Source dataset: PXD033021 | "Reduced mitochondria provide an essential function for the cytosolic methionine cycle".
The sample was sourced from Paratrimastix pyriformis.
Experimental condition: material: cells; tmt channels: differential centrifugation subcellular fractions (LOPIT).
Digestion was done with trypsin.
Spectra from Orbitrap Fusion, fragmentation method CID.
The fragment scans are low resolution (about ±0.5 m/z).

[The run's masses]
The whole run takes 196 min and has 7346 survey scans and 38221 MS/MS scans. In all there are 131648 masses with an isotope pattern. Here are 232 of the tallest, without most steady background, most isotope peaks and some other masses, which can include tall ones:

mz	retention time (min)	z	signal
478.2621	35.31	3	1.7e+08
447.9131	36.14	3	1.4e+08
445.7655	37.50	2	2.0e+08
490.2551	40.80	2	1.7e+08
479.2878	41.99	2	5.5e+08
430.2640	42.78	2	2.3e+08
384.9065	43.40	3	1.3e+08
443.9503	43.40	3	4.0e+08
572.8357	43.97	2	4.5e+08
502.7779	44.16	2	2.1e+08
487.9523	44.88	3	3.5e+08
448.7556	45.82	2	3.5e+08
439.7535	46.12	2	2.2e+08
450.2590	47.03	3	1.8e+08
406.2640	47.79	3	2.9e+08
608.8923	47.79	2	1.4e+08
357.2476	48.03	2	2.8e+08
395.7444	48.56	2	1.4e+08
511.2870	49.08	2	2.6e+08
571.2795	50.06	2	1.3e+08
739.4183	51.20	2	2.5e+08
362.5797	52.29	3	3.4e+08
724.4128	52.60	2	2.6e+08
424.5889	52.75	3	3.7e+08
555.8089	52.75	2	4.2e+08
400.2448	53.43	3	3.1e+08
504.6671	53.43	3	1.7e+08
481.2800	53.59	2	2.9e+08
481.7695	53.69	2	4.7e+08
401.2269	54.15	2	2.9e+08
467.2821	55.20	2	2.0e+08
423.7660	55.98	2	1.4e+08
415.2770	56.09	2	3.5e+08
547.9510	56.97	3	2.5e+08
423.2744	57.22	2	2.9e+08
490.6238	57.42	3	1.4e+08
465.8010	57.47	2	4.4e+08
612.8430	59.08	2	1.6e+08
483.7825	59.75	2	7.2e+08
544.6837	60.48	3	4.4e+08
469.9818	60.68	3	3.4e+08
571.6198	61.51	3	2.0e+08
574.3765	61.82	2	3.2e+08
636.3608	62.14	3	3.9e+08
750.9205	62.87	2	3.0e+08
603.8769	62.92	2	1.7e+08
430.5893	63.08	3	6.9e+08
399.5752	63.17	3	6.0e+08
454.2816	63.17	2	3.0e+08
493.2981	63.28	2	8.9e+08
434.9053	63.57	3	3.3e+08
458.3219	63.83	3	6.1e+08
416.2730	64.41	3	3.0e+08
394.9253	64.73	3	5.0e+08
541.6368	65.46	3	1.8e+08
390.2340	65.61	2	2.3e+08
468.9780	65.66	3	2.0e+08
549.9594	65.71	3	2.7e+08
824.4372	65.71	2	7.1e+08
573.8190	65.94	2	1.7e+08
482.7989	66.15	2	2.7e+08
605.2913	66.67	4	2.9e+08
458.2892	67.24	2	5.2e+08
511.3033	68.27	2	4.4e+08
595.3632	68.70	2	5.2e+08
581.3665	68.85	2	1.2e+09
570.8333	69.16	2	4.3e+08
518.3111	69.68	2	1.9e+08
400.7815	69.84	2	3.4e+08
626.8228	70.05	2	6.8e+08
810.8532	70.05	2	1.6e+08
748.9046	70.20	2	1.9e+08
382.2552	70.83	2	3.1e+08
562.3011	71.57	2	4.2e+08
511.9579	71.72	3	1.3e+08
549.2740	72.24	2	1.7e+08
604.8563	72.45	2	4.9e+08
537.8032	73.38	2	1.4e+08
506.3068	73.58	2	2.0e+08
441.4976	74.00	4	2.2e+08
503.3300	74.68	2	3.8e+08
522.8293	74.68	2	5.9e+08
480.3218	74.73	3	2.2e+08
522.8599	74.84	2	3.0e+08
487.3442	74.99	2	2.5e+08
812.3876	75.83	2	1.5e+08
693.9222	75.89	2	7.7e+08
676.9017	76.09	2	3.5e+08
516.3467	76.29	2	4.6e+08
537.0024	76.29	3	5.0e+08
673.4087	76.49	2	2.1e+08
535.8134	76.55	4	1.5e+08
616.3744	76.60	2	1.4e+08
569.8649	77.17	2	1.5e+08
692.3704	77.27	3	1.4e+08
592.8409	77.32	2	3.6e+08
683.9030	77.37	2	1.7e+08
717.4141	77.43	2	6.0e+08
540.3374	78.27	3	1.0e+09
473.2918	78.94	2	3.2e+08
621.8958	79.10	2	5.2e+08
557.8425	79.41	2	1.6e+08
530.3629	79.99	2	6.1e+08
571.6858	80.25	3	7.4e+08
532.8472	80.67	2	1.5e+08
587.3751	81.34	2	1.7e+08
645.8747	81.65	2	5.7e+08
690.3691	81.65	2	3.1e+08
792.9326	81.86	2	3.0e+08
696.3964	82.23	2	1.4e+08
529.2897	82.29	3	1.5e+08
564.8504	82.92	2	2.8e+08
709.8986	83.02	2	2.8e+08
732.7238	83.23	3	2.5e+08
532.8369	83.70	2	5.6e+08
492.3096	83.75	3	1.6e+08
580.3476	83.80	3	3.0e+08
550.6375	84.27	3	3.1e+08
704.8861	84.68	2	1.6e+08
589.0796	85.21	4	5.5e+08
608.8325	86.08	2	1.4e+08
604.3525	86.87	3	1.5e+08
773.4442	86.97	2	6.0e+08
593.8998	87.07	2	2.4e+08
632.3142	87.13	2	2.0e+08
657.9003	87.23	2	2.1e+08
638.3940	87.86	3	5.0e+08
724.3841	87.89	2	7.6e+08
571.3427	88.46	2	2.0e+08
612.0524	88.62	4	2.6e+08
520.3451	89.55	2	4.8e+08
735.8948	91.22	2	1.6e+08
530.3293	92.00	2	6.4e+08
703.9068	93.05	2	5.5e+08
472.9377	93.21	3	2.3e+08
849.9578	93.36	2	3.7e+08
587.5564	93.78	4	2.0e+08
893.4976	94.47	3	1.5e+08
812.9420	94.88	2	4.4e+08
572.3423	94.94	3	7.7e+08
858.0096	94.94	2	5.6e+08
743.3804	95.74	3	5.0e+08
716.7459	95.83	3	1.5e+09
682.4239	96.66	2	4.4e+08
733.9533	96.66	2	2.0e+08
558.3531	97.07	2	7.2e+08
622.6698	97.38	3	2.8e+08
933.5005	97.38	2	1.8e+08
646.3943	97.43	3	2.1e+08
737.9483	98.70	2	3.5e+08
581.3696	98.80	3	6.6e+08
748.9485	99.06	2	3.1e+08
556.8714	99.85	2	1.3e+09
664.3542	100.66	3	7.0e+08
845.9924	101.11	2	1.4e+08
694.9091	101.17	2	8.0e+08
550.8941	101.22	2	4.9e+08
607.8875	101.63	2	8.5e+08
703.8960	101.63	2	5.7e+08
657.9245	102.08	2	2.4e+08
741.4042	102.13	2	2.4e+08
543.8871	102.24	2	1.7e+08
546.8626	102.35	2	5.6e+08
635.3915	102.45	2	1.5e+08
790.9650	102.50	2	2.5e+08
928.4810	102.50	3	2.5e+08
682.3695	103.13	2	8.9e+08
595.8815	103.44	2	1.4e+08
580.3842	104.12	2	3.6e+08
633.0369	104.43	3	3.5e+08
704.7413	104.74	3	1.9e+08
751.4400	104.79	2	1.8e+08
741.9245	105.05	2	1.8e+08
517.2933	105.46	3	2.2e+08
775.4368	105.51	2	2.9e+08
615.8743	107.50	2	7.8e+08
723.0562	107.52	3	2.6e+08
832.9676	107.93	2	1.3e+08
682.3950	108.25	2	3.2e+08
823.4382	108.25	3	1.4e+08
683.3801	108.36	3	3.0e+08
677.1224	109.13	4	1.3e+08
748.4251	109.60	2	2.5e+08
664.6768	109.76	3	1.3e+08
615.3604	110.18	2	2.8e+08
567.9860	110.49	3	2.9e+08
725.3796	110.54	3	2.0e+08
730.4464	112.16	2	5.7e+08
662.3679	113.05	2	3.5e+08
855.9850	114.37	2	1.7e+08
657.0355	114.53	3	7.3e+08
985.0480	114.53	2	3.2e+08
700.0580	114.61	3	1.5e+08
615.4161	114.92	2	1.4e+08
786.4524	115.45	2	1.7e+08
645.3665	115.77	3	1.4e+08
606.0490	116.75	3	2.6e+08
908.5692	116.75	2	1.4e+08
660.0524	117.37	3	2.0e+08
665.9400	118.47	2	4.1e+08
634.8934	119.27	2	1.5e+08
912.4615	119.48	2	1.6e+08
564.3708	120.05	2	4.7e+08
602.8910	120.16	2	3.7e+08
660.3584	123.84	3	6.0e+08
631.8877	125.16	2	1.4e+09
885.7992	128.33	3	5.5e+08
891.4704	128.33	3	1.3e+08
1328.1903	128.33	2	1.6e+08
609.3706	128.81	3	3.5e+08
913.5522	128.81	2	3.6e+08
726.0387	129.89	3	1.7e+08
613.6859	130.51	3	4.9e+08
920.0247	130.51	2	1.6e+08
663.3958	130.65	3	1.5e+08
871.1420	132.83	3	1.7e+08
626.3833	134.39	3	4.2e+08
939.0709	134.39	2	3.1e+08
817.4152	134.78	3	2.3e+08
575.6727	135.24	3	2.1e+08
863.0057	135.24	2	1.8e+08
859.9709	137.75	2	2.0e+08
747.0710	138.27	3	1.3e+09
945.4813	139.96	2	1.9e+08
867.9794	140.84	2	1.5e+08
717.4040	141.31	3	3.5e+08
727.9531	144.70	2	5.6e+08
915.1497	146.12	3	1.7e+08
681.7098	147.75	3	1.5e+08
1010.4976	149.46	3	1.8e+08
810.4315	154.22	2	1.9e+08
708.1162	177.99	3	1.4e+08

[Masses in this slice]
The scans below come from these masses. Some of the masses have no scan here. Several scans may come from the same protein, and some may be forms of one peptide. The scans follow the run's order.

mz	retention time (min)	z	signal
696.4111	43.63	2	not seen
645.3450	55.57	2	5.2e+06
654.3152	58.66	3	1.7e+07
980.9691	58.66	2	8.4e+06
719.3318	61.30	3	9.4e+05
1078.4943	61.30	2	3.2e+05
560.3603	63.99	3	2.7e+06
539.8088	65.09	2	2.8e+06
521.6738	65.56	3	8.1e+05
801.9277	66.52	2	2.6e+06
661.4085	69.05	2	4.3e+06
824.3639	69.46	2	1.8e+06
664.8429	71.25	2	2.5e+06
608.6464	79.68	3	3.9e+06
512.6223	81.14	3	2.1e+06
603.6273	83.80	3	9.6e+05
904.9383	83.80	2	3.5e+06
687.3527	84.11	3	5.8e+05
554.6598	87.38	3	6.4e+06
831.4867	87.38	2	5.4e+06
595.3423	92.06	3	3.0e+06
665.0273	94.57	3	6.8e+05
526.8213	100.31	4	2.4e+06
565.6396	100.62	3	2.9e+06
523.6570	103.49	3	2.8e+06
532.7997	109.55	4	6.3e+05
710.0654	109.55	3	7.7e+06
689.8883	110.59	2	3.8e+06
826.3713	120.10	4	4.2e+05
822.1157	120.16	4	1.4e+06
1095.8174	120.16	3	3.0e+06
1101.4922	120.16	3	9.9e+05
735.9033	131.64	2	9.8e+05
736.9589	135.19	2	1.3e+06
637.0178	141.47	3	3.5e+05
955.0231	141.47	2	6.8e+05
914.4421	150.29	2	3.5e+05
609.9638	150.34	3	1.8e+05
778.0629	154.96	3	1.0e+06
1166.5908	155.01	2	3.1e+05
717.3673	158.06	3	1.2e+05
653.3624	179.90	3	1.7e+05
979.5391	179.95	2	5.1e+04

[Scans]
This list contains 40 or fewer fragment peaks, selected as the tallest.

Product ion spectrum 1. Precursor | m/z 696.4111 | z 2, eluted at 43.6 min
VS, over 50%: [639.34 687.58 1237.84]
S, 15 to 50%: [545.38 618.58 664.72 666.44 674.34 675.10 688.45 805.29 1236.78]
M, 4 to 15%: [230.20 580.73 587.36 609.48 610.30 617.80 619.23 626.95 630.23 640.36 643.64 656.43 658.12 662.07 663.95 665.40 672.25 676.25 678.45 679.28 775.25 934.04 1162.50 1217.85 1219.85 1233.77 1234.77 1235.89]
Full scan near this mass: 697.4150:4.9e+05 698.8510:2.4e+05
Peptide: [+229.1629]-K[+229.1629]STWQAGR
Confidence: 85%
Other contenders: -
From: Nucleolar protein 16 (PAPYR_10431, A0ABQ8U613)
Peak labels: [(805.29, "y7"), (587.36, "b1"), (674.34, "b2"), (545.38, "b5++"), (1217.85, "b7"), (609.48, "b7++"), (656.43, "b2-H2O"), (687.58, "p-H2O++")]

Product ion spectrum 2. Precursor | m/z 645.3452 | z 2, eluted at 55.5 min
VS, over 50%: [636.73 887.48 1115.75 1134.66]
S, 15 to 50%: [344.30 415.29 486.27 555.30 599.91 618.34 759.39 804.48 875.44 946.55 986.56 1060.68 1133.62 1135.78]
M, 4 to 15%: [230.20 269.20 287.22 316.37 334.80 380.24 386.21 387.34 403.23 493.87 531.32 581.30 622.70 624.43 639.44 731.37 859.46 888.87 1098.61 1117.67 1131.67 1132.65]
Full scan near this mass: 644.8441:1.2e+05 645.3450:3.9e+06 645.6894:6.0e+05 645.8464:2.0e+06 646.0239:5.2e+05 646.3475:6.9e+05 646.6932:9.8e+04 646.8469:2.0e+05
Peptide: [+229.1629]-NAAC[+57.0215]LQVER
Confidence: 99%
Other contenders: -
From: Ubiquitin hydrolase (PAPYR_2143, A0ABQ8UTZ8)
Peak labels: [(403.23, "y3"), (531.32, "y4"), (804.48, "y6"), (875.44, "y7"), (946.55, "y8"), (344.30, "b1"), (415.29, "b2"), (486.27, "b3"), (759.39, "b5"), (887.48, "b6"), (986.56, "b7"), (1115.75, "b8"), (287.22, "y2-NH3"), (386.21, "y3-NH3"), (1098.61, "b8-NH3"), (316.37, "a1"), (387.34, "a2"), (618.34, "a4"), (731.37, "a5"), (859.46, "a6"), (636.73, "p-H2O++")]

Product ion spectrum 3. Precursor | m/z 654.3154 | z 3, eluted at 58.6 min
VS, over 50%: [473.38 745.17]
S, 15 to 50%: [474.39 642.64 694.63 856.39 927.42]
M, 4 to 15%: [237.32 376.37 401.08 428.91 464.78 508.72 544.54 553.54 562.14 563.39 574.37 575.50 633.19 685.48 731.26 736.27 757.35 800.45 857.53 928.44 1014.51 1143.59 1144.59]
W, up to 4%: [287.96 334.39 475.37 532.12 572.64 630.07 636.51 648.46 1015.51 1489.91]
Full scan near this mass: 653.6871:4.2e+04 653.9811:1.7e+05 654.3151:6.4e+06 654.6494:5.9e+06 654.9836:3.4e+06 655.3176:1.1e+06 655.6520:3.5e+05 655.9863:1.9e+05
Peptide: [+42.0106]-ADREENVASEDETPK[+229.1629]
Confidence: 99%
Other contenders: -
From: Histone H1/5 (PAPYR_8707, A0ABQ8UA44)
Peak labels: [(376.37, "y1"), (473.38, "y2"), (237.32, "y2++"), (574.37, "y3"), (287.96, "y3++"), (553.54, "y8++"), (757.35, "b6"), (856.39, "b7"), (428.91, "b7++"), (927.42, "b8"), (1014.51, "b9"), (1143.59, "b10"), (630.07, "b11++"), (694.63, "b12++"), (745.17, "b13++"), (800.45, "y5-H2O"), (508.72, "y7-H2O++"), (544.54, "y8-H2O++"), (563.39, "b10-H2O++"), (736.27, "b13-H2O++ or b13-NH3++"), (648.46, "p-H2O+++"), (474.39, "y2 13C"), (575.50, "y3 13C"), (1015.51, "b9 13C")]

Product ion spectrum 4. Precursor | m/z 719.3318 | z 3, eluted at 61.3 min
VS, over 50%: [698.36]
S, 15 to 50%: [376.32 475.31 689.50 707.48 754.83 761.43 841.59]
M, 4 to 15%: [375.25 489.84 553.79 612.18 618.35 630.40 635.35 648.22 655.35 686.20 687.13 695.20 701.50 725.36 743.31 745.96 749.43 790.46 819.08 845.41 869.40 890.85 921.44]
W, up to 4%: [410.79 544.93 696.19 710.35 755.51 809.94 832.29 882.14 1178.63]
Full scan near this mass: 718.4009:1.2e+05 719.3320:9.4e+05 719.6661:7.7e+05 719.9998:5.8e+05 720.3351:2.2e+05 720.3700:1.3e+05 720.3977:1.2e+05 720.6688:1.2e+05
Peptide: ESDSTGAIC[+57.0215]EQGTANC[+57.0215]VK[+229.1629]
Confidence: 99%
Other contenders: -
From: PSI domain-containing protein (PAPYR_1971, A0ABQ8USA2)
Peak labels: [(376.32, "y1"), (475.31, "y2"), (635.35, "y3"), (749.43, "y4"), (375.25, "y4++"), (410.79, "y5++"), (489.84, "y7++"), (553.79, "y8++"), (698.36, "y10++"), (754.83, "y11++"), (790.46, "y12++"), (819.08, "y13++"), (869.40, "y14++"), (648.22, "b7"), (761.43, "b15++"), (841.59, "b16++"), (890.85, "b17++"), (689.50, "y10-H2O++"), (745.96, "y11-H2O++"), (809.94, "y13-H2O++"), (743.31, "b8-H2O"), (695.20, "b14-H2O++"), (832.29, "b16-H2O++")]

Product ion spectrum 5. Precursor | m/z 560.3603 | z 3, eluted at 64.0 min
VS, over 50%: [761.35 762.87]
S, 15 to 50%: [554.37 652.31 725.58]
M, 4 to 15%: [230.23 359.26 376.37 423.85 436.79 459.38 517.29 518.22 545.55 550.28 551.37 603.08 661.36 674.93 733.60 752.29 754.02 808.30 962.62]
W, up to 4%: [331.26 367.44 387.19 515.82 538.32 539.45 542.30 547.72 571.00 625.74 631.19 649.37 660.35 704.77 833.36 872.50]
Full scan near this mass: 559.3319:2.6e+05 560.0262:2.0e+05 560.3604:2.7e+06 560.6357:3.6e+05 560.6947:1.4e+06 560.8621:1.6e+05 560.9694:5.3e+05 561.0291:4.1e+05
Peptide: [+229.1629]-TGSSSIAIK[+229.1629]K[+229.1629]
Confidence: 99%
Other contenders: -
From: Histone H1/5 (PAPYR_8707, A0ABQ8UA44)
Peak labels: [(376.37, "y1"), (733.60, "y2"), (459.38, "y4++"), (603.08, "y7++"), (674.93, "y9++"), (331.26, "b1"), (649.37, "b5"), (652.31, "b9++"), (554.37, "p-H2O+++")]

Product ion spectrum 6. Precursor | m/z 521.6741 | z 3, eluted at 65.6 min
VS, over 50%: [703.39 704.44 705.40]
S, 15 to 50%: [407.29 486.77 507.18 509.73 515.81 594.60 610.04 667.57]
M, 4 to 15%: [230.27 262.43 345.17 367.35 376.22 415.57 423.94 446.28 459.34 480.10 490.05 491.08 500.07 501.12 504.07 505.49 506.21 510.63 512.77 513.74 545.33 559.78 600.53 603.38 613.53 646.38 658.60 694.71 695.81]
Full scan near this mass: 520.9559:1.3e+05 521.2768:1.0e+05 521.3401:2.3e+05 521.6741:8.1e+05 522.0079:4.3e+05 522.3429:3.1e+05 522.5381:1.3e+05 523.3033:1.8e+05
Peptide: [+229.1629]-DTVTAIK[+229.1629]K[+229.1629]
Confidence: 99%
Other contenders: -
From: Ubiquitin hydrolase (PAPYR_2143, A0ABQ8UTZ8)
Peak labels: [(376.22, "y1"), (423.94, "y3++"), (459.34, "y4++"), (509.73, "y5++"), (610.04, "y7++"), (345.17, "b1"), (446.28, "b2"), (545.33, "b3"), (646.38, "b4"), (594.60, "b7++"), (515.81, "p-H2O+++")]

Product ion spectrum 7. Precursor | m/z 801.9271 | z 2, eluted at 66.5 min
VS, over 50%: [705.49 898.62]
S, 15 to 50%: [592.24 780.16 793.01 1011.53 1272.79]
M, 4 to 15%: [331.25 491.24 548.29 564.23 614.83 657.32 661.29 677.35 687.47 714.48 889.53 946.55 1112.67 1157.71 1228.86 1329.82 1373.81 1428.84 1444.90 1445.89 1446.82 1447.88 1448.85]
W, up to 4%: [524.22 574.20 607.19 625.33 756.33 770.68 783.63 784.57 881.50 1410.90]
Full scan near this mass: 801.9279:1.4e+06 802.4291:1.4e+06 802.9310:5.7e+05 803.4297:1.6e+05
Peptide: [+229.1629]-TC[+57.0215]TLPSGPNATVR
Confidence: 99%
Other contenders: -
From: von Willebrand factor type A domain (PAPYR_1358, A0ABQ8USR7)
Peak labels: [(657.32, "y6"), (714.48, "y7"), (898.62, "y9"), (1011.53, "y10"), (1112.67, "y11"), (1272.79, "y12"), (331.25, "b1"), (491.24, "b2"), (592.24, "b3"), (705.49, "b4"), (889.53, "b6"), (946.55, "b7"), (1157.71, "b9"), (1228.86, "b10"), (1329.82, "b11"), (1428.84, "b12"), (881.50, "y9-NH3"), (574.20, "b3-H2O"), (687.47, "b4-H2O"), (784.57, "b5-H2O"), (1410.90, "b12-H2O"), (564.23, "a3"), (677.35, "a4"), (793.01, "p-H2O++")]

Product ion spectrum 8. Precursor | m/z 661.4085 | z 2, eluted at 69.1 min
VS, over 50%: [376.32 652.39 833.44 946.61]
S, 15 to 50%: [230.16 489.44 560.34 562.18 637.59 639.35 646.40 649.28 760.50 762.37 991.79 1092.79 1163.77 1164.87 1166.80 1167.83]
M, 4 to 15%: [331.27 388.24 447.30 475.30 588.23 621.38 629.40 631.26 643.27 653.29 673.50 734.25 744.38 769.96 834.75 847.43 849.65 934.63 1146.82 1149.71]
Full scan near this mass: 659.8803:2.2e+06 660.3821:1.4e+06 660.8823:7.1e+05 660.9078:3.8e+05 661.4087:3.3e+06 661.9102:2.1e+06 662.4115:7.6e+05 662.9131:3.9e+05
Against scan 5, the neutral mass is about 357.26 Da lighter. Shared peaks include that scan's b1, b5 and y1.
Peptide: [+229.1629]-TGSSSIAIK[+229.1629]
Confidence: 99%
Other contenders: -
From: Histone H1/5 (PAPYR_8707, A0ABQ8UA44)
Peak labels: [(376.32, "y1"), (489.44, "y2"), (560.34, "y3"), (673.50, "y4"), (760.50, "y5"), (847.43, "y6"), (934.63, "y7"), (991.79, "y8"), (331.27, "b1"), (388.24, "b2"), (475.30, "b3"), (562.18, "b4"), (649.28, "b5"), (762.37, "b6"), (833.44, "b7"), (946.61, "b8"), (631.26, "b5-H2O"), (744.38, "b6-H2O"), (447.30, "a3"), (621.38, "a5"), (652.39, "p-H2O++")]

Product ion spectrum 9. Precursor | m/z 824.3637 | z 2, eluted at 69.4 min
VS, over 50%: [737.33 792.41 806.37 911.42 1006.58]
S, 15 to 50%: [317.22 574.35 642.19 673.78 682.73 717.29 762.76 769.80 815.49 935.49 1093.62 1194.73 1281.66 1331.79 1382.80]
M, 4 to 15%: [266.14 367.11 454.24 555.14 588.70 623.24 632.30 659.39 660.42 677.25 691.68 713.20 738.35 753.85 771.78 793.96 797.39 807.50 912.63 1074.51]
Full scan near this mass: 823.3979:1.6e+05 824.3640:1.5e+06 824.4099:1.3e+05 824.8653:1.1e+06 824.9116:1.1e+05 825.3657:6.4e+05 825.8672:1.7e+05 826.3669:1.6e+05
Peptide: [+229.1629]-SPC[+57.0215]YPTASTSTC[+57.0215]S
Confidence: 99%
Other contenders: -
From: PSI domain-containing protein (PAPYR_1971, A0ABQ8USA2)
Peak labels: [(266.14, "y2"), (367.11, "y3"), (454.24, "y4"), (555.14, "y5"), (642.19, "y6"), (713.20, "y7"), (911.42, "y9"), (1074.51, "y10"), (1331.79, "y12"), (317.22, "b1"), (574.35, "b3"), (737.33, "b4"), (935.49, "b6"), (1006.58, "b7"), (1093.62, "b8"), (1194.73, "b9"), (1281.66, "b10"), (1382.80, "b11"), (797.39, "y8-NH3"), (806.37, "a5"), (815.49, "p-H2O++"), (738.35, "b4 13C")]

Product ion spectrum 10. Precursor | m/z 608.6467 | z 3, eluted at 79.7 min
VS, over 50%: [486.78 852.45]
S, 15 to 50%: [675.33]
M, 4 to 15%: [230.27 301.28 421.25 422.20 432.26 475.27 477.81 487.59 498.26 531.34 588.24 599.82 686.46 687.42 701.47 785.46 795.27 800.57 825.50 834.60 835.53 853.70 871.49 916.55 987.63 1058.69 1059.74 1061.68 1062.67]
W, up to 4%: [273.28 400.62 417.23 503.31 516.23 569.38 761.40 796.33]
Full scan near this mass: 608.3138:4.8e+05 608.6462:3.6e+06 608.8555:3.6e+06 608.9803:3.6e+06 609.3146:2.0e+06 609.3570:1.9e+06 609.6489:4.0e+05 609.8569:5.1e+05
Peptide: [+229.1629]-FFNVDERPDTAQR
Confidence: 95%
Other contenders: -
From: RNA ligase (PAPYR_6741, A0ABQ8UEM1)
Peak labels: [(475.27, "y4"), (422.20, "y7++"), (486.78, "y8++"), (852.45, "b5"), (569.38, "b7++"), (675.33, "b9++"), (761.40, "b11++"), (825.50, "b12++"), (477.81, "y8-H2O++ or y12-NH3+++")]

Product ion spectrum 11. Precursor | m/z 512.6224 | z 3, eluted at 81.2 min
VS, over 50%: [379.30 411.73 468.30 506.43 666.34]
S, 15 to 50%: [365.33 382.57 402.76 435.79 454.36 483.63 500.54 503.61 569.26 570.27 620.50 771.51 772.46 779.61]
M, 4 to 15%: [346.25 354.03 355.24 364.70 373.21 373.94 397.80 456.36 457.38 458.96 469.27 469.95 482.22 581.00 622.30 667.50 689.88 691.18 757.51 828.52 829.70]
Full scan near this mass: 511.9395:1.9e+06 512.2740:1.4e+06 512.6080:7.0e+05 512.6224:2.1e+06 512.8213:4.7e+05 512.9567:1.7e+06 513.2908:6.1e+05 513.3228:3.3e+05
Peptide: [+229.1629]-LNYHLYQSLR
Confidence: 98%
Other contenders: -
From: Cell adhesion protein byn-1 (PAPYR_10882, A0ABQ8U7N8)
Peak labels: [(503.61, "y4"), (666.34, "y5"), (779.61, "y6"), (458.96, "y7++"), (457.38, "b2"), (620.50, "b3"), (757.51, "b4"), (379.30, "b4++"), (435.79, "b5++"), (667.50, "y5 13C")]

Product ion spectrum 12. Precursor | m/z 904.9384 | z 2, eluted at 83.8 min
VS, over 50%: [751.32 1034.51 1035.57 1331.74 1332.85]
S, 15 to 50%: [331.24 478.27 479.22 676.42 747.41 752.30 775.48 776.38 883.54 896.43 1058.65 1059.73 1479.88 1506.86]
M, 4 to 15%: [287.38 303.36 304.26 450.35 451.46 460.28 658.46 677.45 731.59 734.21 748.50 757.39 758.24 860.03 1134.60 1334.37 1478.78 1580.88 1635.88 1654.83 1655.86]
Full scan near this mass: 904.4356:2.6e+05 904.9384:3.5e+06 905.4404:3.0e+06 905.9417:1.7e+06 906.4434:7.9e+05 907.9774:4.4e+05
Peptide: [+229.1629]-TFPTVPADC[+57.0215]SAEER
Confidence: 90%
Other contenders: -
From: RNA ligase (PAPYR_6741, A0ABQ8UEM1)
Peak labels: [(304.26, "y2"), (751.32, "y6"), (1034.51, "y9"), (1331.74, "y12"), (1478.78, "y13"), (331.24, "b1"), (478.27, "b2"), (676.42, "b4"), (775.48, "b5"), (1058.65, "b8"), (460.28, "b2-H2O"), (658.46, "b4-H2O"), (757.39, "b5-H2O"), (303.36, "a1"), (450.35, "a2"), (747.41, "a5"), (896.43, "p-H2O++"), (479.22, "b2 13C"), (677.45, "b4 13C"), (752.30, "y6 13C")]

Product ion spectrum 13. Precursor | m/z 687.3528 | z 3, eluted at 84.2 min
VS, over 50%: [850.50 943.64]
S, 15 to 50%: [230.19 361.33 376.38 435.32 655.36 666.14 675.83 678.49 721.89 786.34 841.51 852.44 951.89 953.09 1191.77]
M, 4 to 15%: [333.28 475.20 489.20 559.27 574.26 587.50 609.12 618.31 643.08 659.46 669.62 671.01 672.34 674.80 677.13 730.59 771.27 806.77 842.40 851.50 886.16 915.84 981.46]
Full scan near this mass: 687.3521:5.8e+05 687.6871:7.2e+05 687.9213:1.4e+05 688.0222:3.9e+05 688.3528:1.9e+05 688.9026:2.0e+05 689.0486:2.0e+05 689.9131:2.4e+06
Peptide: [+229.1629]-MPTPGRPLSFEEQADR
Confidence: 98%
Other contenders: -
From: Uncharacterized protein (PAPYR_629, A0ABQ8UZ27)
Peak labels: [(489.20, "y4"), (618.31, "y5"), (981.46, "y8"), (1191.77, "y10"), (674.80, "y11++"), (559.27, "b3"), (435.32, "b6++"), (721.89, "b11++"), (786.34, "b12++"), (886.16, "b14++"), (943.64, "b15++"), (587.50, "y10-H2O++"), (333.28, "a1"), (361.33, "y3 or b1"), (850.50, "y15++ or b13++")]

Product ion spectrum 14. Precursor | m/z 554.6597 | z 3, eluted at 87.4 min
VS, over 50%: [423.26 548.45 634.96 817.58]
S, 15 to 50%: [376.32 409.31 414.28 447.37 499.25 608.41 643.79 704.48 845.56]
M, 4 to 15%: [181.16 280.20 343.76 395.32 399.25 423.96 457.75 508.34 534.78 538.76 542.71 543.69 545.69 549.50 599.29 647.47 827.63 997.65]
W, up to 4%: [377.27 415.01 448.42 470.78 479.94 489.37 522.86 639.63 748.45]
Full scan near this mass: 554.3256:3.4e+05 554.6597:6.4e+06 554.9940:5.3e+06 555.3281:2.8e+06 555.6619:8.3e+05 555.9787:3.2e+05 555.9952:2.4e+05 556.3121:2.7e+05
Peptide: [+229.1629]-C[+57.0215]VSQIPTVTAK[+229.1629]
Confidence: 99%
Other contenders: -
From: PSI domain-containing protein (PAPYR_1971, A0ABQ8USA2)
Peak labels: [(376.32, "y1"), (447.37, "y2"), (548.45, "y3"), (647.47, "y4"), (748.45, "y5"), (845.56, "y6"), (423.26, "y6++"), (479.94, "y7++"), (489.37, "b2"), (704.48, "b4"), (817.58, "b5"), (409.31, "b5++"), (457.75, "b6++"), (508.34, "b7++"), (608.41, "b9++"), (643.79, "b10++"), (827.63, "y6-H2O"), (414.28, "y6-H2O++"), (997.65, "b7-H2O"), (499.25, "b7-H2O++"), (599.29, "b9-H2O++"), (634.96, "b10-H2O++"), (377.27, "y1 13C"), (448.42, "y2 13C"), (549.50, "y3 13C")]

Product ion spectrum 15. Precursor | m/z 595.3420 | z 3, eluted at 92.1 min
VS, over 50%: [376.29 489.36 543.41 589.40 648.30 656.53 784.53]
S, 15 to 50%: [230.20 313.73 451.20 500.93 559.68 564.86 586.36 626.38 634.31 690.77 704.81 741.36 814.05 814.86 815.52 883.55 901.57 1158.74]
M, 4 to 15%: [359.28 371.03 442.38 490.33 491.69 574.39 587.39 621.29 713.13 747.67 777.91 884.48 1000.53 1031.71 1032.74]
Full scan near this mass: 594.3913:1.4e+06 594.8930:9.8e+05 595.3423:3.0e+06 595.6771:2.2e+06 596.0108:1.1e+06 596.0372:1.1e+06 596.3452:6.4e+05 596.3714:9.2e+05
Peptide: [+229.1629]-ELAIQVC[+57.0215]DHLK[+229.1629]
Confidence: 99%
Other contenders: -
From: ATP-dependent RNA helicase (PAPYR_8558, A0ABQ8UAC5)
Peak labels: [(376.29, "y1"), (489.36, "y2"), (626.38, "y3"), (313.73, "y3++"), (741.36, "y4"), (901.57, "y5"), (451.20, "y5++"), (1000.53, "y6"), (500.93, "y6++"), (564.86, "y7++"), (621.29, "y8++"), (359.28, "b1"), (543.41, "b3"), (656.53, "b4"), (784.53, "b5"), (883.55, "b6"), (1158.74, "b8"), (648.30, "b9++"), (704.81, "b10++"), (491.69, "y6-H2O++"), (442.38, "b6++ or y5-H2O++"), (589.40, "p-H2O+++"), (490.33, "y2 13C")]

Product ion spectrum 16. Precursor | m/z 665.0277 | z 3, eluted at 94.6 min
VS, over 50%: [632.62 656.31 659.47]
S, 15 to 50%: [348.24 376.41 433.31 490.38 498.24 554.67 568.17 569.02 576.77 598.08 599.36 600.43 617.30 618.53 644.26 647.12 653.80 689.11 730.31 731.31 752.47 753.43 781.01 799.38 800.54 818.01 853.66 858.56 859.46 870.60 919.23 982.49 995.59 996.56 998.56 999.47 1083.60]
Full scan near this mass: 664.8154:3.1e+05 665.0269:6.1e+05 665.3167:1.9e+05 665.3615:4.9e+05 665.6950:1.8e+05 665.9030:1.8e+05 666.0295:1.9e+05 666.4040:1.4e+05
Peptide: [+229.1629]-VAQAAEAQHQLEEALR
Confidence: 99%
Other contenders: -
From: Uncharacterized protein (PAPYR_629, A0ABQ8UZ27)
Peak labels: [(617.30, "y5"), (730.31, "y6"), (858.56, "y7"), (995.59, "y8"), (498.24, "y8++"), (598.08, "y10++"), (599.36, "b4"), (799.38, "b6"), (870.60, "b7"), (998.56, "b8"), (568.17, "b9++"), (632.62, "b10++"), (753.43, "b12++"), (818.01, "b13++"), (853.66, "b14++"), (689.11, "b11++ or y12-H2O++"), (600.43, "b4 13C"), (731.31, "y6 13C"), (999.47, "b8 13C")]

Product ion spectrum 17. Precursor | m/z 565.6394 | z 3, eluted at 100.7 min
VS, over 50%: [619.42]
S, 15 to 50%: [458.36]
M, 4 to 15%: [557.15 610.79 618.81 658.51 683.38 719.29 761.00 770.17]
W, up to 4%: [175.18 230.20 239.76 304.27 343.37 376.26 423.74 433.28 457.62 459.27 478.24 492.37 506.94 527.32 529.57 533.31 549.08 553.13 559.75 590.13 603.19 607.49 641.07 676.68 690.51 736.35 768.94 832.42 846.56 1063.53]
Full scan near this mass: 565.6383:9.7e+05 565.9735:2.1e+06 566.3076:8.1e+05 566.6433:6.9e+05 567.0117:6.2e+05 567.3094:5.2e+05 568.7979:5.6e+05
Peptide: [+229.1629]-LDPQYLEEFRR
Confidence: 99%
Other contenders: -
From: ADPribosylglycohydrolase superfamily protein (PAPYR_3666, A0ABQ8UP89)
Peak labels: [(175.18, "y1"), (239.76, "y3++"), (304.27, "y4++"), (506.94, "y7++"), (619.42, "y9++"), (458.36, "b2"), (683.38, "b4"), (846.56, "b5"), (761.00, "b10++"), (559.75, "p-H2O+++"), (459.27, "b2 13C")]

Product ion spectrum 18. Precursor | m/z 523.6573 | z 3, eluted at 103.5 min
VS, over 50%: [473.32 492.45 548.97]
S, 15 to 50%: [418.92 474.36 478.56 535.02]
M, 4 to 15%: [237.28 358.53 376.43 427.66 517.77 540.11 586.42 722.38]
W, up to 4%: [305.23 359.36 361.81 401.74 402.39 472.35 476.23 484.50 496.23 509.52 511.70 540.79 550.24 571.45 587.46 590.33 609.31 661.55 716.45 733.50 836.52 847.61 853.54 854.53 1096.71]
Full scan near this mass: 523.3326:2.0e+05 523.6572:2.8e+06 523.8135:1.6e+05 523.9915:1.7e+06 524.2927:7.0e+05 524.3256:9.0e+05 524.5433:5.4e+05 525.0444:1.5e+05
Peptide: [+229.1629]-EHLLNFLPK[+229.1629]
Confidence: 99%
Other contenders: -
From: Ubiquitin hydrolase (PAPYR_2143, A0ABQ8UTZ8)
Peak labels: [(473.32, "y2"), (237.28, "y2++"), (586.42, "y3"), (733.50, "y4"), (847.61, "y5"), (496.23, "b2"), (609.31, "b3"), (722.38, "b4"), (361.81, "b4++"), (836.52, "b5"), (418.92, "b5++"), (492.45, "b6++"), (1096.71, "b7"), (548.97, "b7++"), (517.77, "p-H2O+++"), (474.36, "y2 13C"), (587.46, "y3 13C")]

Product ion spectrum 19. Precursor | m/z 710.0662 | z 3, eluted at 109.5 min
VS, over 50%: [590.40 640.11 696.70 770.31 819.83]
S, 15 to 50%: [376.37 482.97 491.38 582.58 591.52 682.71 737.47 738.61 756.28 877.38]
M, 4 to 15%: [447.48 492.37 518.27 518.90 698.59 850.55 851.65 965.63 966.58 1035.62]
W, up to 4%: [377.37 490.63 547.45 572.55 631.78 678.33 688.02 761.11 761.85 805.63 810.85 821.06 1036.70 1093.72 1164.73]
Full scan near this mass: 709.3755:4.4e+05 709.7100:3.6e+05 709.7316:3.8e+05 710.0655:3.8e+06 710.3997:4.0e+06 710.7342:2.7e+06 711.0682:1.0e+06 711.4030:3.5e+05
Peptide: [+229.1629]-VHLAENAAQDLFVDK[+229.1629]
Confidence: 99%
Other contenders: -
From: Ubiquitin hydrolase (PAPYR_2143, A0ABQ8UTZ8)
Peak labels: [(376.37, "y1"), (491.38, "y2"), (590.40, "y3"), (737.47, "y4"), (850.55, "y5"), (965.63, "y6"), (1093.72, "y7"), (547.45, "y7++"), (1164.73, "y8"), (447.48, "b6++"), (482.97, "b7++"), (1035.62, "b8"), (518.27, "b8++"), (582.58, "b9++"), (640.11, "b10++"), (696.70, "b11++"), (770.31, "b12++"), (819.83, "b13++"), (877.38, "b14++"), (761.11, "b12-H2O++"), (377.37, "y1 13C"), (492.37, "y2 13C"), (591.52, "y3 13C"), (738.61, "y4 13C"), (851.65, "y5 13C"), (966.58, "y6 13C"), (1036.70, "b8 13C")]

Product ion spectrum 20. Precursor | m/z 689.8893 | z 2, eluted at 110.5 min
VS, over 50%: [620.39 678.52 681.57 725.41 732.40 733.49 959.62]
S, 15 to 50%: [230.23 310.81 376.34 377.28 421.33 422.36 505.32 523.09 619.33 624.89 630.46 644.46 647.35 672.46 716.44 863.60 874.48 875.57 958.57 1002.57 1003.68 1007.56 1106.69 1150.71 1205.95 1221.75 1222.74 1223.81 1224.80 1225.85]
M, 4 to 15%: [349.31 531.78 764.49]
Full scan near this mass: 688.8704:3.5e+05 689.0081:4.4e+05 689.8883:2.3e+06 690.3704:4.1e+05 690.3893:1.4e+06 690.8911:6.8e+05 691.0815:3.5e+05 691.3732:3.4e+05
Peptide: [+229.1629]-FQGGLPEFVR
Confidence: 75%
Other contenders: -
From: von Willebrand factor type A domain (PAPYR_1358, A0ABQ8USR7), if the peptide is right
Peak labels: [(421.33, "y3"), (647.35, "y5"), (874.48, "y8"), (1002.57, "y9"), (377.28, "b1"), (505.32, "b2"), (619.33, "b4"), (732.40, "b5"), (958.57, "b7"), (349.31, "a1")]

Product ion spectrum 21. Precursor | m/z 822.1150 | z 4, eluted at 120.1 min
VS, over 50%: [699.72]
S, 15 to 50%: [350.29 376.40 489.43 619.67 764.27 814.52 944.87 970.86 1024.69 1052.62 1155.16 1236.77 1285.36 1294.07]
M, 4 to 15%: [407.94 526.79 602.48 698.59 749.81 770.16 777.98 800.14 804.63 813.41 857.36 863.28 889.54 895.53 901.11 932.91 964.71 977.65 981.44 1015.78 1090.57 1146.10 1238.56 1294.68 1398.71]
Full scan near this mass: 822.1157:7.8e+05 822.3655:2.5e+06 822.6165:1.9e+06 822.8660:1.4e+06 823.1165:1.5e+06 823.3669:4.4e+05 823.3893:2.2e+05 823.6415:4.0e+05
Peptide: [+229.1629]-DC[+57.0215]STAGC[+57.0215]AWC[+57.0215]SSSQTC[+57.0215]MEYDPILK[+229.1629]
Confidence: 99%
Other contenders: -
From: PSI domain-containing protein (PAPYR_1971, A0ABQ8USA2)
Peak labels: [(376.40, "y1"), (489.43, "y2"), (602.48, "y3"), (699.72, "y4"), (350.29, "y4++"), (814.52, "y5"), (407.94, "y5++"), (977.65, "y6"), (749.81, "y10++"), (857.36, "y12++"), (901.11, "y13++"), (1024.69, "y15++"), (764.27, "b5"), (981.44, "b7"), (1052.62, "b8"), (526.79, "b8++"), (1238.56, "b9"), (1398.71, "b10"), (1090.57, "b17++"), (1155.16, "b18++"), (1236.77, "b19++"), (1294.07, "b20++"), (777.98, "b12-H2O++"), (1146.10, "b18-H2O++"), (1285.36, "b20-H2O++"), (619.67, "y8++ or b9++"), (944.87, "b15++ or y14++")]

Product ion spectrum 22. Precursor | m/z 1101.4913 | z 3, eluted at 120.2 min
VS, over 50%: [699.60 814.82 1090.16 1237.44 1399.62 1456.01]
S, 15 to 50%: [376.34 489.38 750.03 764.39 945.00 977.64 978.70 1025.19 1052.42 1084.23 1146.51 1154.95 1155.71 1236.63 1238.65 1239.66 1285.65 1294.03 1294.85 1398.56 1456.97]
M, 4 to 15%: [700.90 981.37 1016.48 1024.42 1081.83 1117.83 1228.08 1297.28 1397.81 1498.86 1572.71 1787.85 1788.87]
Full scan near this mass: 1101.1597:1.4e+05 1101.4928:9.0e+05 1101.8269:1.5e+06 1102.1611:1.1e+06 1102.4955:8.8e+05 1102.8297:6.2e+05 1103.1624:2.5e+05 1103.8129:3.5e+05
Peptide: [+229.1629]-DC[+57.0215]STAGC[+57.0215]AWC[+57.0215]SSSQTC[+57.0215]M[+15.9949]EYDPILK[+229.1629] picked at isotope +1
Confidence: 90%
Other contenders: -
From: PSI domain-containing protein (PAPYR_1971, A0ABQ8USA2)
Peak labels: [(376.34, "y1"), (489.38, "y2"), (699.60, "y4"), (977.64, "y6"), (764.39, "b5"), (981.37, "b7"), (1052.42, "b8"), (1398.56, "b10"), (1572.71, "b12"), (1787.85, "b14"), (945.00, "b15++"), (1025.19, "b16++"), (978.70, "y6 13C"), (1788.87, "b14 13C")]

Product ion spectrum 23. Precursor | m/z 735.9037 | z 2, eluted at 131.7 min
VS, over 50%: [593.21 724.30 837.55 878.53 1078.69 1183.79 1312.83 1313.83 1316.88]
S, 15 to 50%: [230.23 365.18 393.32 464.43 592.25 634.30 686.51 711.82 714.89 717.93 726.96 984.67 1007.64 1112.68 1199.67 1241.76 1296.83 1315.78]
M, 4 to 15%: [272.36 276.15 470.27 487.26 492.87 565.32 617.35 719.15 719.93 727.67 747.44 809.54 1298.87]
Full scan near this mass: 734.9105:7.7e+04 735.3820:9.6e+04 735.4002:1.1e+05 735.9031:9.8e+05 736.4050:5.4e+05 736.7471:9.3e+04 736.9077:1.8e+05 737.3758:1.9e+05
Peptide: [+229.1629]-YAEMIFQAIR
Confidence: 99%
Other contenders: -
From: Histone H1/5 (PAPYR_8707, A0ABQ8UA44)
Peak labels: [(487.26, "y4"), (634.30, "y5"), (747.44, "y6"), (878.53, "y7"), (1007.64, "y8"), (1078.69, "y9"), (393.32, "b1"), (464.43, "b2"), (593.21, "b3"), (724.30, "b4"), (837.55, "b5"), (984.67, "b6"), (1112.68, "b7"), (1183.79, "b8"), (1296.83, "b9"), (470.27, "y4-NH3"), (617.35, "y5-NH3"), (365.18, "a1"), (565.32, "a3"), (809.54, "a5"), (726.96, "p-H2O++")]

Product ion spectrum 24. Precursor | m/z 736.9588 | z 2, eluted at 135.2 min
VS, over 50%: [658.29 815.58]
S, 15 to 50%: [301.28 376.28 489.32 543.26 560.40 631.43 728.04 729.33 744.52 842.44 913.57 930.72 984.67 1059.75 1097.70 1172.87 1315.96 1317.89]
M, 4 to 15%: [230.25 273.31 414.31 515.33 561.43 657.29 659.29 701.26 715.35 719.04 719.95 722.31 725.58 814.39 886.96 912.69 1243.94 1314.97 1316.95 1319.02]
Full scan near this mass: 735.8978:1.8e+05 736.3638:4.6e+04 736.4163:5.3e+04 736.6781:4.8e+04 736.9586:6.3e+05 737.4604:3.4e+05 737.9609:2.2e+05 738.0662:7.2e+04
Peptide: [+229.1629]-ALEDALAALK[+229.1629]
Confidence: 99%
Other contenders: -
From: Uncharacterized protein (PAPYR_629, A0ABQ8UZ27)
Peak labels: [(376.28, "y1"), (489.32, "y2"), (560.40, "y3"), (631.43, "y4"), (744.52, "y5"), (815.58, "y6"), (930.72, "y7"), (1059.75, "y8"), (1172.87, "y9"), (301.28, "b1"), (414.31, "b2"), (543.26, "b3"), (658.29, "b4"), (729.33, "b5"), (842.44, "b6"), (913.57, "b7"), (984.67, "b8"), (1097.70, "b9"), (912.69, "y7-H2O"), (273.31, "a1"), (515.33, "a3"), (701.26, "a5"), (814.39, "a6"), (728.04, "p-H2O++"), (561.43, "y3 13C"), (659.29, "b4 13C")]

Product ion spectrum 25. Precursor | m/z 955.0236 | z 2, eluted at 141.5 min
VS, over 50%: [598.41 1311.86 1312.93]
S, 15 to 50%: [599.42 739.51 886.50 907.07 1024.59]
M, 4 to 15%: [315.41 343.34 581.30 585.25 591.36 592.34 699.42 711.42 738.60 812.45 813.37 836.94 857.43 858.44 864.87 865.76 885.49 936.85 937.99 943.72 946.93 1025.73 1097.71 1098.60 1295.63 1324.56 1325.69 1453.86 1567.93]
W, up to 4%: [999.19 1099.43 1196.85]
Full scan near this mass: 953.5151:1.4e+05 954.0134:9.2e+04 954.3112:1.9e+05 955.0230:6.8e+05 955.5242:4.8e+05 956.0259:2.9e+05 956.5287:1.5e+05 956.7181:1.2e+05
Peptide: [+229.1629]-ILENWPDVDPNVLR
Confidence: 99%
Other contenders: -
From: Histone H1/5 (PAPYR_8707, A0ABQ8UA44)
Peak labels: [(598.41, "y5"), (812.45, "y7"), (1024.59, "y9"), (1324.56, "y11"), (343.34, "b1"), (585.25, "b3"), (699.42, "b4"), (885.49, "b5"), (1097.71, "b7"), (1311.86, "b9"), (581.30, "y5-NH3"), (857.43, "a5"), (599.42, "y5 13C"), (813.37, "y7 13C"), (1025.73, "y9 13C")]

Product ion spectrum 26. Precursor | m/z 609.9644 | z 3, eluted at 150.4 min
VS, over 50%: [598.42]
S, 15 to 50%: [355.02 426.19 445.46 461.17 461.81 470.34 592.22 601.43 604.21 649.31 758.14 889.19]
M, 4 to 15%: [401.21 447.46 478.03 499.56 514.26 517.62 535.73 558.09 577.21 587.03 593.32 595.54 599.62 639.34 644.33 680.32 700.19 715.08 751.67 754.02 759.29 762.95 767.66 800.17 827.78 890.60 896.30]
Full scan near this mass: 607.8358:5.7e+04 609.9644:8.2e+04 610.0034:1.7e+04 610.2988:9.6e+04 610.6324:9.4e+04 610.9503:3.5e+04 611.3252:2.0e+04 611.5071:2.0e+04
Peptide: [+229.1629]-YFVQTAMC[+57.0215]FFER
Confidence: 99%
Other contenders: -
From: Ubiquitin hydrolase (PAPYR_2143, A0ABQ8UTZ8)
Peak labels: [(598.42, "y4"), (758.14, "y5"), (889.19, "y6"), (445.46, "y6++"), (595.54, "y9++"), (639.34, "b3"), (470.34, "b6++"), (535.73, "b7++"), (762.95, "b10++"), (827.78, "b11++"), (461.17, "b6-H2O++"), (680.32, "b9-H2O++"), (754.02, "b10-H2O++"), (604.21, "p-H2O+++"), (599.62, "y4 13C"), (759.29, "y5 13C")]

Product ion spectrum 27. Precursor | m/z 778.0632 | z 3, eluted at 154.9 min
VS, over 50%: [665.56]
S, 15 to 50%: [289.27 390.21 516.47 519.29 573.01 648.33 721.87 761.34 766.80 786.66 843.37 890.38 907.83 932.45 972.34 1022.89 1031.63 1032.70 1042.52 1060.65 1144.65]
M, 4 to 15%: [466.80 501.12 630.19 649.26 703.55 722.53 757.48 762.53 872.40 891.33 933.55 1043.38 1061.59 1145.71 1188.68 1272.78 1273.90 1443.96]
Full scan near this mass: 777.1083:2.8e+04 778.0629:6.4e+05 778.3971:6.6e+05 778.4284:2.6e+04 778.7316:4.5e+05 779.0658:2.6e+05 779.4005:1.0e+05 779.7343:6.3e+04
Peptide: [+229.1629]-EESLEDVLQGLELEETGGR
Confidence: 99%
Other contenders: -
From: RNA ligase (PAPYR_6741, A0ABQ8UEM1)
Peak labels: [(289.27, "y3"), (390.21, "y4"), (519.29, "y5"), (648.33, "y6"), (761.34, "y7"), (890.38, "y8"), (1060.65, "y10"), (1188.68, "y11"), (932.45, "b6"), (466.80, "b6++"), (1031.63, "b7"), (516.47, "b7++"), (1144.65, "b8"), (573.01, "b8++"), (1272.78, "b9"), (665.56, "b10++"), (721.87, "b11++"), (786.66, "b12++"), (843.37, "b13++"), (907.83, "b14++"), (972.34, "b15++"), (1022.89, "b16++"), (501.12, "y5-H2O"), (630.19, "y6-H2O"), (872.40, "y8-H2O"), (649.26, "y6 13C"), (762.53, "y7 13C"), (933.55, "b6 13C"), (1032.70, "b7 13C"), (1061.59, "y10 13C"), (1145.71, "b8 13C"), (1273.90, "b9 13C")]

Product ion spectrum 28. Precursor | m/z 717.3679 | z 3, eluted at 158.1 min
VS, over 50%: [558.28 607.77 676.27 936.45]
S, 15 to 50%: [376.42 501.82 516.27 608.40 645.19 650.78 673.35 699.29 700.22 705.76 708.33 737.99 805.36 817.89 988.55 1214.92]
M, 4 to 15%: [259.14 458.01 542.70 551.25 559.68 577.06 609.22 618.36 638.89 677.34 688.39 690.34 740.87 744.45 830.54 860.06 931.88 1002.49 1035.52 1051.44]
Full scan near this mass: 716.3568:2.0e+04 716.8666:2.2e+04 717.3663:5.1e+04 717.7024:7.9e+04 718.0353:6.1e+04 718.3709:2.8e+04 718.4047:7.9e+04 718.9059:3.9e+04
Peptide: [+229.1629]-SIGSAVEELVMEC[+57.0215]PMLR
Confidence: 99%
Other contenders: -
From: Uncharacterized protein (PAPYR_6370, A0ABQ8UFC1)
Peak labels: [(516.27, "y4"), (676.27, "y5"), (805.36, "y6"), (936.45, "y7"), (1035.52, "y8"), (744.45, "b6"), (1002.49, "b8"), (501.82, "b8++"), (558.28, "b9++"), (607.77, "b10++"), (673.35, "b11++"), (737.99, "b12++"), (817.89, "b13++"), (931.88, "b15++"), (988.55, "b16++"), (677.34, "y5 13C")]

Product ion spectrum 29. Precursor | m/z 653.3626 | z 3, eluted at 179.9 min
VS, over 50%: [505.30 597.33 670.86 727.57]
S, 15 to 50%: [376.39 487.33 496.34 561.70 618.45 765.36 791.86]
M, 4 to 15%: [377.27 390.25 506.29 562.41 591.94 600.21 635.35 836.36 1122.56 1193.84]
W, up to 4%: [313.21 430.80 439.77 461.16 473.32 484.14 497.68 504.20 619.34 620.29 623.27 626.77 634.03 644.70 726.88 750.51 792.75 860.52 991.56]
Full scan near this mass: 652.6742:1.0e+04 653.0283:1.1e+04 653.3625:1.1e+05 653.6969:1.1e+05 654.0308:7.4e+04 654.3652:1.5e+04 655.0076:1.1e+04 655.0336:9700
Peptide: [+229.1629]-EAAFETLMAFLEK[+229.1629]
Confidence: 99%
Other contenders: -
From: General vesicular transport factor (PAPYR_4692, A0ABQ8UJJ9)
Peak labels: [(376.39, "y1"), (505.30, "y2"), (618.45, "y3"), (836.36, "y5"), (439.77, "b6++"), (991.56, "b7"), (496.34, "b7++"), (1122.56, "b8"), (561.70, "b8++"), (1193.84, "b9"), (597.33, "b9++"), (670.86, "b10++"), (727.57, "b11++"), (791.86, "b12++"), (860.52, "b6-H2O"), (430.80, "b6-H2O++"), (473.32, "a3"), (487.33, "y2-H2O or b7-H2O++"), (765.36, "y4 or y11++"), (377.27, "y1 13C"), (506.29, "y2 13C"), (619.34, "y3 13C")]

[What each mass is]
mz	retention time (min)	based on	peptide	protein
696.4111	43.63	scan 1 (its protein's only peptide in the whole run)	[+229.1629]-K[+229.1629]STWQAGR	Nucleolar protein 16 (A0ABQ8U613) (rests on one peptide)
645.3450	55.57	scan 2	[+229.1629]-NAAC[+57.0215]LQVER	Ubiquitin hydrolase (A0ABQ8UTZ8)
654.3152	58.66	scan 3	[+42.0106]-ADREENVASEDETPK[+229.1629]	Histone H1/5 (A0ABQ8UA44)
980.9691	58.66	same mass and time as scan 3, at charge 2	[+42.0106]-ADREENVASEDETPK[+229.1629]	Histone H1/5 (A0ABQ8UA44)
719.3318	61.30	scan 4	ESDSTGAIC[+57.0215]EQGTANC[+57.0215]VK[+229.1629]	PSI domain-containing protein (A0ABQ8USA2)
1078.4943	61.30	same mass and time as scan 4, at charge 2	ESDSTGAIC[+57.0215]EQGTANC[+57.0215]VK[+229.1629]	PSI domain-containing protein (A0ABQ8USA2)
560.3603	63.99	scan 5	[+229.1629]-TGSSSIAIK[+229.1629]K[+229.1629]	Histone H1/5 (A0ABQ8UA44)
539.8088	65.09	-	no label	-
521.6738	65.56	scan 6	[+229.1629]-DTVTAIK[+229.1629]K[+229.1629]	Ubiquitin hydrolase (A0ABQ8UTZ8)
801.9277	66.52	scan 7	[+229.1629]-TC[+57.0215]TLPSGPNATVR	von Willebrand factor type A domain (A0ABQ8USR7)
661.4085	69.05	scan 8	[+229.1629]-TGSSSIAIK[+229.1629]	Histone H1/5 (A0ABQ8UA44)
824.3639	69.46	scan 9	[+229.1629]-SPC[+57.0215]YPTASTSTC[+57.0215]S	PSI domain-containing protein (A0ABQ8USA2)
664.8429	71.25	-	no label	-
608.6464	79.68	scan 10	[+229.1629]-FFNVDERPDTAQR	RNA ligase (A0ABQ8UEM1)
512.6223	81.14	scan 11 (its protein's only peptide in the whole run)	[+229.1629]-LNYHLYQSLR	Cell adhesion protein byn-1 (A0ABQ8U7N8) (rests on one peptide)
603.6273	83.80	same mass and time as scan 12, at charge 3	[+229.1629]-TFPTVPADC[+57.0215]SAEER	RNA ligase (A0ABQ8UEM1)
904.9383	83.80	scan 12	[+229.1629]-TFPTVPADC[+57.0215]SAEER	RNA ligase (A0ABQ8UEM1)
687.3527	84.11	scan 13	[+229.1629]-MPTPGRPLSFEEQADR	Uncharacterized protein (A0ABQ8UZ27)
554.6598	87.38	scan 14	[+229.1629]-C[+57.0215]VSQIPTVTAK[+229.1629]	PSI domain-containing protein (A0ABQ8USA2)
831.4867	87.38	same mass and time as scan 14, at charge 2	[+229.1629]-C[+57.0215]VSQIPTVTAK[+229.1629]	PSI domain-containing protein (A0ABQ8USA2)
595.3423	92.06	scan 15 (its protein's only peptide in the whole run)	[+229.1629]-ELAIQVC[+57.0215]DHLK[+229.1629]	ATP-dependent RNA helicase (A0ABQ8UAC5) (rests on one peptide)
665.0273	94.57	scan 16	[+229.1629]-VAQAAEAQHQLEEALR	Uncharacterized protein (A0ABQ8UZ27)
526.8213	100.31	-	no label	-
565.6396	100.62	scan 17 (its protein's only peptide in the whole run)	[+229.1629]-LDPQYLEEFRR	ADPribosylglycohydrolase superfamily protein (A0ABQ8UP89) (rests on one peptide)
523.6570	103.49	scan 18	[+229.1629]-EHLLNFLPK[+229.1629]	Ubiquitin hydrolase (A0ABQ8UTZ8)
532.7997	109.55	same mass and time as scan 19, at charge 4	[+229.1629]-VHLAENAAQDLFVDK[+229.1629]	Ubiquitin hydrolase (A0ABQ8UTZ8)
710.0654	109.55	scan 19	[+229.1629]-VHLAENAAQDLFVDK[+229.1629]	Ubiquitin hydrolase (A0ABQ8UTZ8)
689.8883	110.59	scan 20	[+229.1629]-FQGGLPEFVR (uncertain)	von Willebrand factor type A domain (A0ABQ8USR7), if the peptide is right
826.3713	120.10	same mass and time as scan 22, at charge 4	[+229.1629]-DC[+57.0215]STAGC[+57.0215]AWC[+57.0215]SSSQTC[+57.0215]M[+15.9949]EYDPILK[+229.1629] picked at isotope +1	PSI domain-containing protein (A0ABQ8USA2)
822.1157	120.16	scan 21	[+229.1629]-DC[+57.0215]STAGC[+57.0215]AWC[+57.0215]SSSQTC[+57.0215]MEYDPILK[+229.1629]	PSI domain-containing protein (A0ABQ8USA2)
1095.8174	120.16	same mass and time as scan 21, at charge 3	[+229.1629]-DC[+57.0215]STAGC[+57.0215]AWC[+57.0215]SSSQTC[+57.0215]MEYDPILK[+229.1629]	PSI domain-containing protein (A0ABQ8USA2)
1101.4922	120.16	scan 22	[+229.1629]-DC[+57.0215]STAGC[+57.0215]AWC[+57.0215]SSSQTC[+57.0215]M[+15.9949]EYDPILK[+229.1629] picked at isotope +1	PSI domain-containing protein (A0ABQ8USA2)
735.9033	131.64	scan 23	[+229.1629]-YAEMIFQAIR	Histone H1/5 (A0ABQ8UA44)
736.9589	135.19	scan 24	[+229.1629]-ALEDALAALK[+229.1629]	Uncharacterized protein (A0ABQ8UZ27)
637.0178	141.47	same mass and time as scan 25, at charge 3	[+229.1629]-ILENWPDVDPNVLR	Histone H1/5 (A0ABQ8UA44)
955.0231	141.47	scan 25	[+229.1629]-ILENWPDVDPNVLR	Histone H1/5 (A0ABQ8UA44)
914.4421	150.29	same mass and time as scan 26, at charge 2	[+229.1629]-YFVQTAMC[+57.0215]FFER	Ubiquitin hydrolase (A0ABQ8UTZ8)
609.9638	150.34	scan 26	[+229.1629]-YFVQTAMC[+57.0215]FFER	Ubiquitin hydrolase (A0ABQ8UTZ8)
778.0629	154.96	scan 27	[+229.1629]-EESLEDVLQGLELEETGGR	RNA ligase (A0ABQ8UEM1)
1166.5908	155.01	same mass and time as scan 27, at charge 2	[+229.1629]-EESLEDVLQGLELEETGGR	RNA ligase (A0ABQ8UEM1)
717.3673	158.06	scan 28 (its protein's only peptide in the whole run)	[+229.1629]-SIGSAVEELVMEC[+57.0215]PMLR	Uncharacterized protein (A0ABQ8UFC1) (rests on one peptide)
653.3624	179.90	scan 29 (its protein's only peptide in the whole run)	[+229.1629]-EAAFETLMAFLEK[+229.1629]	General vesicular transport factor (A0ABQ8UJJ9) (rests on one peptide)
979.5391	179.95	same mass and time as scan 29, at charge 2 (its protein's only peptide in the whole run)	[+229.1629]-EAAFETLMAFLEK[+229.1629]	General vesicular transport factor (A0ABQ8UJJ9) (rests on one peptide)

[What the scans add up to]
- Scans 2, 6, 18, 19 and 26: 5 peptides of Ubiquitin hydrolase (PAPYR_2143, A0ABQ8UTZ8). These scans cover residues 53-61, 166-177, 270-278, 685-699 and 894-901 of its 1074 residues.
- Scans 3, 5, 8, 23 and 25: 5 peptides of Histone H1/5 (PAPYR_8707, A0ABQ8UA44). These scans cover residues 2-16, 55-64, 70-79 and 81-94 of its 260 residues.
- Scans 4, 9, 14, 21 and 22: 4 peptides of PSI domain-containing protein (PAPYR_1971, A0ABQ8USA2). These scans cover residues 88-105, 112-124, 188-211 and 330-340 of its 397 residues.
- Scans 10, 12 and 27: 3 peptides of RNA ligase (PAPYR_6741, A0ABQ8UEM1). These scans cover residues 54-67, 96-108 and 506-524 of its 597 residues.
- Scans 13, 16 and 24: 3 peptides of Uncharacterized protein (PAPYR_629, A0ABQ8UZ27). These scans cover residues 174-189, 502-511 and 1512-1527 of its 3689 residues.